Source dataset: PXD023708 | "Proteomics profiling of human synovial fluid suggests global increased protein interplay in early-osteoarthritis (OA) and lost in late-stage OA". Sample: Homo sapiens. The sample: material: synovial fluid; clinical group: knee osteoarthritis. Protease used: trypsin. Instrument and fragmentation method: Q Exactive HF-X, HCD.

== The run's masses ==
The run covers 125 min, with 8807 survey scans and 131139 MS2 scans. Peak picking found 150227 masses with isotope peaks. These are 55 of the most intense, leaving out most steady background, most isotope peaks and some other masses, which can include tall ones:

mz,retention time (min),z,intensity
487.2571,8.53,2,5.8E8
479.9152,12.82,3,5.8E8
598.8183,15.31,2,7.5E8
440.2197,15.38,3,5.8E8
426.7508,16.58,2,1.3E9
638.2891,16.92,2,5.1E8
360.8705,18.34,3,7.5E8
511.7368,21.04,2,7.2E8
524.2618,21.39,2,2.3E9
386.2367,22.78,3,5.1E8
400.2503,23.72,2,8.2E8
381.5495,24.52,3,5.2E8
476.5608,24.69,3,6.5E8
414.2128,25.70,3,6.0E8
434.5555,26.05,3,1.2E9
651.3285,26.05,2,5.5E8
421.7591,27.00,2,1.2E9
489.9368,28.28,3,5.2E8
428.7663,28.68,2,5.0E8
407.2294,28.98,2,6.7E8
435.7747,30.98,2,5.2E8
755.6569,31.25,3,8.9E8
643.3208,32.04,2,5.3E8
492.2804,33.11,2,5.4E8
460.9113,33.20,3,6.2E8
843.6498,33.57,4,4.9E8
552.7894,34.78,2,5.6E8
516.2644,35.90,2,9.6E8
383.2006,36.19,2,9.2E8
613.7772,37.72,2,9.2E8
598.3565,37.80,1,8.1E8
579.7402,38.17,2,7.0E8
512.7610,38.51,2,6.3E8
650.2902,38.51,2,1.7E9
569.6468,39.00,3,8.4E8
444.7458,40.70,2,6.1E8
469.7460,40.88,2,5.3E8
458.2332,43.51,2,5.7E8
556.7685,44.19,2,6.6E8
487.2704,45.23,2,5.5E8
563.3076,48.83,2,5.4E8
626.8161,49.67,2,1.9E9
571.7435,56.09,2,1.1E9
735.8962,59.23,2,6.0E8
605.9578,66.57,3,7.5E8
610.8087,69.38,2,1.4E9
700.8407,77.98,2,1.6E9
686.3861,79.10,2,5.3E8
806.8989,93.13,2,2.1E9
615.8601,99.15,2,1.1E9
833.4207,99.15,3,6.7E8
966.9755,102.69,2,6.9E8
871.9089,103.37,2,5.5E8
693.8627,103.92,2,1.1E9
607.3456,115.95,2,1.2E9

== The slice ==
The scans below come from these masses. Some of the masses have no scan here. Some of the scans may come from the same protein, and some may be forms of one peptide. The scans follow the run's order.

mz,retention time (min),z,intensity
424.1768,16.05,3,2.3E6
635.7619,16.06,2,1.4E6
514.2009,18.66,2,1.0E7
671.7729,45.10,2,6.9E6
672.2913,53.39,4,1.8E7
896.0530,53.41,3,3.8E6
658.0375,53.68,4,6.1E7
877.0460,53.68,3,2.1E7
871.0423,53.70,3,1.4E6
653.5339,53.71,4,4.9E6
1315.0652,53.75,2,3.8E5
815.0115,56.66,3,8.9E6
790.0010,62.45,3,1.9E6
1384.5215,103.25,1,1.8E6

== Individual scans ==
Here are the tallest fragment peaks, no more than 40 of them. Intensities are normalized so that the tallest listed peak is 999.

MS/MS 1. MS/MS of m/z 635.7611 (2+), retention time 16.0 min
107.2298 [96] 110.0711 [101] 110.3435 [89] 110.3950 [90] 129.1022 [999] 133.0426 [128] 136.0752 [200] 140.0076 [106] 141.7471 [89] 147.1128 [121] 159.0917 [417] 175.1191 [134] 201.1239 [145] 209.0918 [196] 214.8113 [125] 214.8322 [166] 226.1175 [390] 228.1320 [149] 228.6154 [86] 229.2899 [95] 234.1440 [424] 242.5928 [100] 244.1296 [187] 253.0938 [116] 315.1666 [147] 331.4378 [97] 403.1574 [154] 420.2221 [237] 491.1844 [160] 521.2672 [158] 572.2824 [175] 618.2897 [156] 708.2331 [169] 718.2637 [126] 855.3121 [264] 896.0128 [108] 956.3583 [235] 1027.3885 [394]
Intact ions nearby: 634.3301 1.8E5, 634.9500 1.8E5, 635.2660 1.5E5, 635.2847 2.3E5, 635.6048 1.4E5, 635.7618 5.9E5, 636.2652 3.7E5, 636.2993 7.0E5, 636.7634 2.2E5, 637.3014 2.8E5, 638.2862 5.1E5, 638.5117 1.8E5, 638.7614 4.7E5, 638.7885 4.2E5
What each peak is: 491.1844 is y4, 708.2331 is y6, 855.3121 is y7, 956.3583 is y8, 1027.3885 is y9, 244.1296 is b2, 315.1666 is b3, 226.1175 is b2-H2O, 110.0711 is immonium H, 133.0426 is immonium C(cam), 136.0752 is immonium Y
Top candidate: DKATFGC(cam)HDGY - 0.99
Source protein: Beta-2-glycoprotein 1 (APOH, P02749)

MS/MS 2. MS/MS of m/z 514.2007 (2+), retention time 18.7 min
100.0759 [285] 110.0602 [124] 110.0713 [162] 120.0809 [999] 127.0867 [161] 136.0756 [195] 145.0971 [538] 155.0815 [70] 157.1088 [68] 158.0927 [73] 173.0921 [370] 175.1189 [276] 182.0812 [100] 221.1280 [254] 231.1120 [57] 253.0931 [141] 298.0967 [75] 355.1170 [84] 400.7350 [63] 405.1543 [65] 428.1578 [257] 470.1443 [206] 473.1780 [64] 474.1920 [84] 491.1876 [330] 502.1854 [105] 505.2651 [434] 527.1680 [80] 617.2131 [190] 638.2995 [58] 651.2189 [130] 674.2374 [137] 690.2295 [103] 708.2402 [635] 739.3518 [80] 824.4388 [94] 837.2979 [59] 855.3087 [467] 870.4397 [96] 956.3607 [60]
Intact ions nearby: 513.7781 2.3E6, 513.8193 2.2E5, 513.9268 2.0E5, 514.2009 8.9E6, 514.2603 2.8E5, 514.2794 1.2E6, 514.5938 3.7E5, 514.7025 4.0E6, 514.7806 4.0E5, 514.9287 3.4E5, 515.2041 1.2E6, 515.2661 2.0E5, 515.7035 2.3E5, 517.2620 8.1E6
Against scan 1, the neutral mass is about 243.12 Da lighter. The peaks in common include scan 1's y4, y6, y7 and y8.
What each peak is: 182.0812 is y1, 491.1876 is y4, 651.2189 is y5, 708.2402 is y6, 855.3087 is y7, 428.1578 is y7^2+, 956.3607 is y8, 173.0921 is b2, 473.1780 is y4-H2O, 690.2295 is y6-H2O, 837.2979 is y7-H2O, 155.0815 is b2-H2O, 145.0971 is a2, 253.0931 is HD internal, 298.0967 is C(cam)H internal, 355.1170 is GC(cam)H internal, 470.1443 is GC(cam)HD internal, 502.1854 is FGC(cam)H internal, 110.0713 is immonium H, 120.0809 is immonium F, 136.0756 is immonium Y
Top candidate: ATFGC(cam)HDGY - 0.99
Source protein: Beta-2-glycoprotein 1 (APOH, P02749)

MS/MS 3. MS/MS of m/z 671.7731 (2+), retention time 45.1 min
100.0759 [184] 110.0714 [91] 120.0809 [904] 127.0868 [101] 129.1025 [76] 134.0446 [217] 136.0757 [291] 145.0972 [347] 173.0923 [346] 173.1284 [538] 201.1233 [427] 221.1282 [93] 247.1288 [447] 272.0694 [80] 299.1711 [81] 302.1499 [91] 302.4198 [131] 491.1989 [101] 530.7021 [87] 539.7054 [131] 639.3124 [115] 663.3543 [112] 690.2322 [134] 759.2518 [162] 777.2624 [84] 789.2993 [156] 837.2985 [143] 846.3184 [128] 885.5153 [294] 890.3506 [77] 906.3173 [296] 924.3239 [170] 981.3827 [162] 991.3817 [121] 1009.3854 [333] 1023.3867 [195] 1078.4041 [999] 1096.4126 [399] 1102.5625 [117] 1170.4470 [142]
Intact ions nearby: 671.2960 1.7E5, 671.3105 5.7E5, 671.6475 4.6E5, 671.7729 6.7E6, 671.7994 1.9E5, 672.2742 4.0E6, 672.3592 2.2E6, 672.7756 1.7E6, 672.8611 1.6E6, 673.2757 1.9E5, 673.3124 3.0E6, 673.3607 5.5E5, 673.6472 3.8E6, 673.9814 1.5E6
Against scan 2, the neutral mass is about 315.14 Da heavier. The peaks in common include that scan's b2. Shifted by that mass: that scan's y6 to 1023.3867 (y9 here), y7 to 1170.4470 (y10 here).
What each peak is: 134.0446 is y1, 247.1288 is y2, 1023.3867 is y9, 1170.4470 is y10, 173.0923 is b2, 789.2993 is b7, 846.3184 is b8, 1009.3854 is b9, 1096.4126 is b10, 302.1499 is b3-H2O, 991.3817 is b9-H2O, 1078.4041 is b10-H2O, 539.7054 is b10-H2O^2+, 145.0972 is a2, 981.3827 is a9, 173.1284 is SL-CO internal, 201.1233 is SL internal, 110.0714 is immonium H, 120.0809 is immonium F, 136.0757 is immonium Y
Top candidate: ATFGC(cam)HDGYSLD - 0.99
Source protein: Beta-2-glycoprotein 1 (APOH, P02749)

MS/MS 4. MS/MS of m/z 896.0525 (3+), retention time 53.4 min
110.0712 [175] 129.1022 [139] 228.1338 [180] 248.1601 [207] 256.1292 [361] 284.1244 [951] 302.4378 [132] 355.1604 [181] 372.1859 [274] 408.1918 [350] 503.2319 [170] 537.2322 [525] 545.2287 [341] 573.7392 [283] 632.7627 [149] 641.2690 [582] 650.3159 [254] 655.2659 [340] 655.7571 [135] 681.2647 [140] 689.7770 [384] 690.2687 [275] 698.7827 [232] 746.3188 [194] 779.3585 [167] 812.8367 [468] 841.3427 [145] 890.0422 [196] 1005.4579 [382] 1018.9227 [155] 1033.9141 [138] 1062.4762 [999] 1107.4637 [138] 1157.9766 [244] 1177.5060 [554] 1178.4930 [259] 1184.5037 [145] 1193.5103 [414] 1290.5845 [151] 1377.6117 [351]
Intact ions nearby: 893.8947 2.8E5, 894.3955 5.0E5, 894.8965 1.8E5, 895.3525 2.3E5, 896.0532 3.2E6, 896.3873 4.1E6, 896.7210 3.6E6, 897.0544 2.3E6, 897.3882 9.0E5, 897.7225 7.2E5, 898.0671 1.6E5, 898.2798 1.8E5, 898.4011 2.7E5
What each peak is: 248.1601 is y2, 408.1918 is y3, 537.2322 is y4, 650.3159 is y5, 779.3585 is y6, 1005.4579 is y8, 503.2319 is y8^2+, 1062.4762 is y9, 1177.5060 is y10, 1290.5845 is y11, 1377.6117 is y12, 1033.9141 is y18^2+, 1107.4637 is y19^2+, 1157.9766 is y20^2+, 1193.5103 is y21^2+, 372.1859 is b3, 545.2287 is b9^2+, 573.7392 is b10^2+, 655.2659 is b11^2+, 698.7827 is b12^2+, 812.8367 is b14^2+, 841.3427 is b15^2+, 1018.9227 is b18^2+, 129.1022 is y1-H2O, 1184.5037 is y21-H2O^2+, 284.1244 is b2-NH3, 355.1604 is b3-NH3, 689.7770 is b12-H2O^2+, 690.2687 is b12-NH3^2+, 746.3188 is b13-H2O^2+, 890.0422 is p-H2O^3+, 110.0712 is immonium H
Top candidate: DK(cam)ATFGC(cam)HDGYSLDGPEEIEC(cam)TK - 0.65; D(cam)KATFGC(cam)HDGYSLDGPEEIEC(cam)TK - 0.05; none of these - 0.30
Localization is not certain.
Source protein: Beta-2-glycoprotein 1 (APOH, P02749), if the peptide is right

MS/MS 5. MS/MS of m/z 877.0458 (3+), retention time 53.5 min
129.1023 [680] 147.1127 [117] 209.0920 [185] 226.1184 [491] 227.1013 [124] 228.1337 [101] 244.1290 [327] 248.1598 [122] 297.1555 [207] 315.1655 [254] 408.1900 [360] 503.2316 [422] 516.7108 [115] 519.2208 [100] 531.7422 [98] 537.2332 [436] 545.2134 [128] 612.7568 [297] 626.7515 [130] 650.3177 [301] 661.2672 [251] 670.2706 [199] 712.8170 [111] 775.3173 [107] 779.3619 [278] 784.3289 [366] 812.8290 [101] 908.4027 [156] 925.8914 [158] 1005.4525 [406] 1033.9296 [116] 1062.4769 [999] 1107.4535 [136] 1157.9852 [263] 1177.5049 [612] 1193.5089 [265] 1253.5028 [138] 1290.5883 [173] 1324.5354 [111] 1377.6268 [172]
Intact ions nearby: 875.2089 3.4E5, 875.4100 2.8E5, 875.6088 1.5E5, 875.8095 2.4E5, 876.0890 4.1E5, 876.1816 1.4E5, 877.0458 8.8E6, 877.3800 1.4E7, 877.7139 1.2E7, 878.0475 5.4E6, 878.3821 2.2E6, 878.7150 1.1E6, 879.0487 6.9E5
What each peak is: 147.1127 is y1, 248.1598 is y2, 408.1900 is y3, 537.2332 is y4, 650.3177 is y5, 779.3619 is y6, 908.4027 is y7, 1005.4525 is y8, 503.2316 is y8^2+, 1062.4769 is y9, 531.7422 is y9^2+, 1177.5049 is y10, 1290.5883 is y11, 1377.6268 is y12, 1033.9296 is y18^2+, 1107.4535 is y19^2+, 1157.9852 is y20^2+, 1193.5089 is y21^2+, 244.1290 is b2, 315.1655 is b3, 516.7108 is b9^2+, 626.7515 is b11^2+, 670.2706 is b12^2+, 784.3289 is b14^2+, 812.8290 is b15^2+, 925.8914 is b17^2+, 129.1023 is y1-H2O, 519.2208 is y4-H2O, 226.1184 is b2-H2O, 227.1013 is b2-NH3, 297.1555 is b3-H2O, 661.2672 is b12-H2O^2+, 775.3173 is b14-H2O^2+
Top candidate: DKATFGC(cam)HDGYSLDGPEEIEC(cam)TK - 0.99
Source protein: Beta-2-glycoprotein 1 (APOH, P02749)

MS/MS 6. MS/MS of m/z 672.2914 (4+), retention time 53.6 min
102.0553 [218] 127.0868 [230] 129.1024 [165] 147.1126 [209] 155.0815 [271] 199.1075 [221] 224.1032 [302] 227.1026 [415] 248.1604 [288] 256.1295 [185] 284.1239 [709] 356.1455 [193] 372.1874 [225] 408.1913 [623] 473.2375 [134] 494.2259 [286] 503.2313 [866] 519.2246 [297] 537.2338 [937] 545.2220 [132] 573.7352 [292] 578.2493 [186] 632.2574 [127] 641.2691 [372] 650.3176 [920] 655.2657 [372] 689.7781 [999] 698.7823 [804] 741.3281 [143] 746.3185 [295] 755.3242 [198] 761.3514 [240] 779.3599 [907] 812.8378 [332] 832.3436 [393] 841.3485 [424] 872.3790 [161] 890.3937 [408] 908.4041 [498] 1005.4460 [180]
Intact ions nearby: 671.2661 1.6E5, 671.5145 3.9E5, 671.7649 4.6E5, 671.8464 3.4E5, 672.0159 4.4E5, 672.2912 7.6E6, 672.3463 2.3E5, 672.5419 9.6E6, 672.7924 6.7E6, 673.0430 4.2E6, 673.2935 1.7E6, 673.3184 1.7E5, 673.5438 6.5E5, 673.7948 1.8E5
What each peak is: 147.1126 is y1, 248.1604 is y2, 408.1913 is y3, 537.2338 is y4, 650.3176 is y5, 779.3599 is y6, 908.4041 is y7, 1005.4460 is y8, 503.2313 is y8^2+, 372.1874 is b3, 473.2375 is b4, 545.2220 is b9^2+, 573.7352 is b10^2+, 655.2657 is b11^2+, 698.7823 is b12^2+, 755.3242 is b13^2+, 812.8378 is b14^2+, 841.3485 is b15^2+, 129.1024 is y1-H2O, 519.2246 is y4-H2O, 761.3514 is y6-H2O, 890.3937 is y7-H2O, 494.2259 is y8-H2O^2+, 284.1239 is b2-NH3, 689.7781 is b12-H2O^2+, 746.3185 is b13-H2O^2+, 832.3436 is b15-H2O^2+, 127.0868 is GP-CO internal, 155.0815 is GP internal, 199.1075 is PE-CO internal, 227.1026 is PE internal, 356.1455 is PEE internal, 102.0553 is immonium E
Top candidate: DK(cam)ATFGC(cam)HDGYSLDGPEEIEC(cam)TK - 0.50; (cam)-DKATFGC(cam)HDGYSLDGPEEIEC(cam)TK - 0.20; none of these - 0.30
Localization is not certain.
Source protein: Beta-2-glycoprotein 1 (APOH, P02749), if the peptide is right

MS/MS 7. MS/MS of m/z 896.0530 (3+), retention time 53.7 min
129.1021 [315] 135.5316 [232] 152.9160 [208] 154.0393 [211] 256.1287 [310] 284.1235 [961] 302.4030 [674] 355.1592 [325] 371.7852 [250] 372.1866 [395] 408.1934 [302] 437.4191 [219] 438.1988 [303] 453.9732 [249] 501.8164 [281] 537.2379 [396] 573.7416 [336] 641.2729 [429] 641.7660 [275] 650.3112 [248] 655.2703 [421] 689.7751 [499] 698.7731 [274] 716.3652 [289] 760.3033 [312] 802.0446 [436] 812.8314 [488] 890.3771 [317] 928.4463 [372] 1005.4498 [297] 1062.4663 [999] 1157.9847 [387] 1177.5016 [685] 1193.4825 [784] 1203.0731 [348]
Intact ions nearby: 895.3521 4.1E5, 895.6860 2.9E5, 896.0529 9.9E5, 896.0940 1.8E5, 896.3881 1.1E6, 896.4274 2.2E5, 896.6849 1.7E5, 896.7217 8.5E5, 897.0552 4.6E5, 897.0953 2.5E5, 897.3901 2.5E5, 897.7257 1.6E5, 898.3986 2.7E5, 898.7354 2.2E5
Relative to scan 5, the neutral mass is about 57.02 Da heavier. The peaks in common include that scan's y3, y4, y5, y8, y9, y10, y20^2+ and y21^2+. Moved by the same mass, divided by the ion's charge: that scan's b3 to 372.1866, b11^2+ to 655.2703, b12^2+ to 698.7731, b14^2+ to 812.8314.
What each peak is: 408.1934 is y3, 537.2379 is y4, 650.3112 is y5, 1005.4498 is y8, 1062.4663 is y9, 1177.5016 is y10, 1157.9847 is y20^2+, 1193.4825 is y21^2+, 372.1866 is b3, 573.7416 is b10^2+, 655.2703 is b11^2+, 698.7731 is b12^2+, 812.8314 is b14^2+, 129.1021 is y1-H2O, 284.1235 is b2-NH3, 355.1592 is b3-NH3, 689.7751 is b12-H2O^2+, 890.3771 is p-NH3^3+
Top candidate: DK(cam)ATFGC(cam)HDGYSLDGPEEIEC(cam)TK - 0.65; D(cam)KATFGC(cam)HDGYSLDGPEEIEC(cam)TK - 0.05; none of these - 0.30
Localization is not certain.
Source protein: Beta-2-glycoprotein 1 (APOH, P02749), if the peptide is right

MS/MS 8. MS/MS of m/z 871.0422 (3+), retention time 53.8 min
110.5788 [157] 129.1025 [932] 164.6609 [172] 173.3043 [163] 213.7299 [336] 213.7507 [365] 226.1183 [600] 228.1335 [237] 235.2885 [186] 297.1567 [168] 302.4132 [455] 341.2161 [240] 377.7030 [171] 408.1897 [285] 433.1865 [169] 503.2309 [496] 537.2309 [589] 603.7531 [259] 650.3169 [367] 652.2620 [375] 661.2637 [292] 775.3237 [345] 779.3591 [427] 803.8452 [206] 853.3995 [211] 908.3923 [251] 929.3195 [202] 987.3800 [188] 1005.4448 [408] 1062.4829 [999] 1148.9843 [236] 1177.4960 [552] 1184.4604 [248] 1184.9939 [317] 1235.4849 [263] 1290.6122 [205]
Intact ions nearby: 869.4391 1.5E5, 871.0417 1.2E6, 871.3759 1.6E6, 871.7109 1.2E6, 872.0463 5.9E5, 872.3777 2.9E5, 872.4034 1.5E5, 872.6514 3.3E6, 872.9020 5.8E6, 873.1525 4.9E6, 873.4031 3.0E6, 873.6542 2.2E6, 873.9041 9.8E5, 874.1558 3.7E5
Against scan 5, the neutral mass is about 18.01 Da lighter. The peaks in common include that scan's y5, y6, y7, y8, y8^2+, y9, y10 and y11. Moved by the same mass, divided by the ion's charge: that scan's b2 to 226.1183, b3 to 297.1567, b12^2+ to 661.2637, b14^2+ to 775.3237.
What each peak is: 408.1897 is y3, 537.2309 is y4, 650.3169 is y5, 779.3591 is y6, 908.3923 is y7, 1005.4448 is y8, 503.2309 is y8^2+, 1062.4829 is y9, 1177.4960 is y10, 1290.6122 is y11, 226.1183 is b2, 297.1567 is b3, 661.2637 is b12^2+, 775.3237 is b14^2+, 803.8452 is b15^2+, 129.1025 is y1-H2O, 1148.9843 is y20-H2O^2+, 1184.9939 is y21-NH3^2+, 652.2620 is b12-H2O^2+
Top candidate: D(-h2o)KATFGC(cam)HDGYSLDGPEEIEC(cam)TK - 0.55; DKATFGC(cam)HD(-h2o)GYSLDGPEEIEC(cam)TK - 0.15; DKATFGC(cam)HDGYS(-h2o)LDGPEEIEC(cam)TK - 0.10; DKAT(-h2o)FGC(cam)HDGYSLDGPEEIEC(cam)TK - 0.05; none of these - 0.15
Localization is not certain.
Source protein: Beta-2-glycoprotein 1 (APOH, P02749)

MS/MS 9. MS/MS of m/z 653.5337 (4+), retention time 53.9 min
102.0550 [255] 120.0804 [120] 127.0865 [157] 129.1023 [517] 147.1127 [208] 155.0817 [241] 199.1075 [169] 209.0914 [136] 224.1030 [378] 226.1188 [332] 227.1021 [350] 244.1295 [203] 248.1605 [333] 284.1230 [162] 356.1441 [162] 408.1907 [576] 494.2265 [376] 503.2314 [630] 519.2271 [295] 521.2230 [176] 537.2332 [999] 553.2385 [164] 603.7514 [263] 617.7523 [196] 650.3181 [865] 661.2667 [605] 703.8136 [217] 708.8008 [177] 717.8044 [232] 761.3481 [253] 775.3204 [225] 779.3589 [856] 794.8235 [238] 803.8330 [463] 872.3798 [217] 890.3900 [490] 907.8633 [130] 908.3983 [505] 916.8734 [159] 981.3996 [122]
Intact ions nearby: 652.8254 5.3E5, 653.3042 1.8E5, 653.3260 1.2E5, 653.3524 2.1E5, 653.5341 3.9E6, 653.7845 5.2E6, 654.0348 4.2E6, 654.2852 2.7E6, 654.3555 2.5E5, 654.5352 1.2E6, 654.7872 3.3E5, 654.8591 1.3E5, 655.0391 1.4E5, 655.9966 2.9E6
What each peak is: 147.1127 is y1, 248.1605 is y2, 408.1907 is y3, 537.2332 is y4, 650.3181 is y5, 779.3589 is y6, 908.3983 is y7, 503.2314 is y8^2+, 244.1295 is b2, 617.7523 is b11^2+, 661.2667 is b12^2+, 717.8044 is b13^2+, 775.3204 is b14^2+, 803.8330 is b15^2+, 916.8734 is b17^2+, 981.3996 is b18^2+, 129.1023 is y1-H2O, 519.2271 is y4-H2O, 761.3481 is y6-H2O, 890.3900 is y7-H2O, 494.2265 is y8-H2O^2+, 226.1188 is b2-H2O, 227.1021 is b2-NH3, 708.8008 is b13-H2O^2+, 794.8235 is b15-H2O^2+, 127.0865 is GP-CO internal, 155.0817 is GP internal, 284.1230 is GPE internal, 356.1441 is PEE internal, 102.0550 is immonium E, 120.0804 is immonium F
Top candidate: DKATFGC(cam)HD(-h2o)GYSLDGPEEIEC(cam)TK - 0.40; DKAT(-h2o)FGC(cam)HDGYSLDGPEEIEC(cam)TK - 0.20; D(-h2o)KATFGC(cam)HDGYSLDGPEEIEC(cam)TK - 0.20; none of these - 0.20
Localization is not certain.
Source protein: Beta-2-glycoprotein 1 (APOH, P02749), if the peptide is right

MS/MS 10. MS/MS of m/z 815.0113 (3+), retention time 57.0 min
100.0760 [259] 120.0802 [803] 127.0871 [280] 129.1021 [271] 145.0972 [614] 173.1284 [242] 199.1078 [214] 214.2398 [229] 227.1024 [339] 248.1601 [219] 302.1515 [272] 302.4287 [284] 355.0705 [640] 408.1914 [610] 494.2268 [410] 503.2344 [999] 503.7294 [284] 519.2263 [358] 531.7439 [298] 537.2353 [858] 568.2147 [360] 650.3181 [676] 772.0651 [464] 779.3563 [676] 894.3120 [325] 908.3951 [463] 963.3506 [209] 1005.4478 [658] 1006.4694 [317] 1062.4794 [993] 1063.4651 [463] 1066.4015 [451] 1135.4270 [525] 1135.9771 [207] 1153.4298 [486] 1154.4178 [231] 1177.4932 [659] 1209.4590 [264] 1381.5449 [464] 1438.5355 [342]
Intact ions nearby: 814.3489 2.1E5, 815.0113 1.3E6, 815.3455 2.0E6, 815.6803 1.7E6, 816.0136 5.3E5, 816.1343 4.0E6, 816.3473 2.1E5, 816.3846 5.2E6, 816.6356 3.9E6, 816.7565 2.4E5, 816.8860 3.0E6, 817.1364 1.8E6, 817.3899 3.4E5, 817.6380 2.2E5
Against scan 5, the neutral mass is about 186.10 Da lighter. Shared peaks include that scan's y5, y6, y7, y8, y8^2+, y9, y9^2+ and y10.
What each peak is: 248.1601 is y2, 408.1914 is y3, 537.2353 is y4, 650.3181 is y5, 779.3563 is y6, 908.3951 is y7, 1005.4478 is y8, 503.2344 is y8^2+, 1062.4794 is y9, 531.7439 is y9^2+, 1177.4932 is y10, 1135.9771 is y19^2+, 1066.4015 is b9, 1153.4298 is b10, 1381.5449 is b12, 129.1021 is y1-H2O, 519.2263 is y4-H2O, 494.2268 is y8-H2O^2+, 302.1515 is b3-H2O, 1135.4270 is b10-H2O, 568.2147 is b10-H2O^2+, 145.0972 is a2, 199.1078 is PE-CO internal, 227.1024 is PE internal, 120.0802 is immonium F
Top candidate: ATFGC(cam)H(cam)DGYSLDGPEEIEC(cam)TK - 0.60; ATFGC(cam)HD(cam)GYSLDGPEEIEC(cam)TK - 0.10; none of these - 0.30
Localization is not certain.
Source protein: Beta-2-glycoprotein 1 (APOH, P02749), if the peptide is right

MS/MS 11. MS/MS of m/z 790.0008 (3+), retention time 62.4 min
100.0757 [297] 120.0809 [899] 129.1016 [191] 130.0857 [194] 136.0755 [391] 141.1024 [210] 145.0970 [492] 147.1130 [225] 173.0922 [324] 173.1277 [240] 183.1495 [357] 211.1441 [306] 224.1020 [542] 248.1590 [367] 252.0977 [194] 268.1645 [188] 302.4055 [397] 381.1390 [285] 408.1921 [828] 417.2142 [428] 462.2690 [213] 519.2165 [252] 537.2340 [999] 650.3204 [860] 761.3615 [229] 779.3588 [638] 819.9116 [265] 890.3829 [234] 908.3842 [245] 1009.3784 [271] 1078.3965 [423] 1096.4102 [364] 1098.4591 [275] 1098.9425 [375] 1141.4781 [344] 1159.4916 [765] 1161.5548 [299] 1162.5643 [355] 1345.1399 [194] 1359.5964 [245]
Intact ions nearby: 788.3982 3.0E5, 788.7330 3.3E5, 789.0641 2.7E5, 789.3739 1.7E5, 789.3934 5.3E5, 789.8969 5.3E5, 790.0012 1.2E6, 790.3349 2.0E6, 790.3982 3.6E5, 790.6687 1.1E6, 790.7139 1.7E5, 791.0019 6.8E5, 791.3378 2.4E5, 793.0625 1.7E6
Against scan 5, the neutral mass is about 261.13 Da lighter. Shared peaks include scan 5's y1, y2, y3, y4, y5 and y6.
What each peak is: 147.1130 is y1, 248.1590 is y2, 408.1921 is y3, 537.2340 is y4, 650.3204 is y5, 779.3588 is y6, 1159.4916 is y10, 1359.5964 is y12, 1098.4591 is y19^2+, 173.0922 is b2, 1009.3784 is b9, 1096.4102 is b10, 129.1016 is y1-H2O, 130.0857 is y1-NH3, 519.2165 is y4-H2O, 761.3615 is y6-H2O, 890.3829 is y7-H2O, 1141.4781 is y10-H2O, 1078.3965 is b10-H2O, 145.0970 is a2, 252.0977 is D(-h2o)GP internal, 381.1390 is D(-h2o)GPE internal, 120.0809 is immonium F, 136.0755 is immonium Y
Top candidate: ATFGC(cam)HDGYSLD(-h2o)GPEEIEC(cam)TK - 0.50; ATFGC(cam)HDGYSLDGPE(-h2o)EIEC(cam)TK - 0.30; ATFGC(cam)HDGYSLDGPEE(-h2o)IEC(cam)TK - 0.05
Localization is not certain.
Source protein: Beta-2-glycoprotein 1 (APOH, P02749)

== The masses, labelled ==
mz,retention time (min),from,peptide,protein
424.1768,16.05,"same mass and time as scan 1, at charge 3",DKATFGC(cam)HDGY,APOH
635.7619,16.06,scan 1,DKATFGC(cam)HDGY,APOH
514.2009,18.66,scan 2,ATFGC(cam)HDGY,APOH
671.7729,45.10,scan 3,ATFGC(cam)HDGYSLD,APOH
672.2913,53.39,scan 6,DK(cam)ATFGC(cam)HDGYSLDGPEEIEC(cam)TK (only a guess),"APOH, if the peptide is right"
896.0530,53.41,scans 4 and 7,DK(cam)ATFGC(cam)HDGYSLDGPEEIEC(cam)TK (uncertain),"APOH, if the peptide is right"
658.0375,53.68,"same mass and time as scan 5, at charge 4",DKATFGC(cam)HDGYSLDGPEEIEC(cam)TK,APOH
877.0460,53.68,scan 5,DKATFGC(cam)HDGYSLDGPEEIEC(cam)TK,APOH
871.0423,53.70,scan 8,D(-h2o)KATFGC(cam)HDGYSLDGPEEIEC(cam)TK (site uncertain),APOH
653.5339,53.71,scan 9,DKATFGC(cam)HD(-h2o)GYSLDGPEEIEC(cam)TK (only a guess),"APOH, if the peptide is right"
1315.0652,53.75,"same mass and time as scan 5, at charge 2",DKATFGC(cam)HDGYSLDGPEEIEC(cam)TK,APOH
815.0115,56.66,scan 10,ATFGC(cam)H(cam)DGYSLDGPEEIEC(cam)TK (uncertain),"APOH, if the peptide is right"
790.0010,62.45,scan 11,ATFGC(cam)HDGYSLD(-h2o)GPEEIEC(cam)TK (site uncertain),APOH
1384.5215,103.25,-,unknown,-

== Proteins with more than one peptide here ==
- Scans 1, 2, 3, 5, 8 and 11: 5 peptides of Beta-2-glycoprotein 1 (APOH, P02749). These scans cover residues 228-250 of its 345 residues. Scans 4, 6, 7, 9 and 10 may belong here too.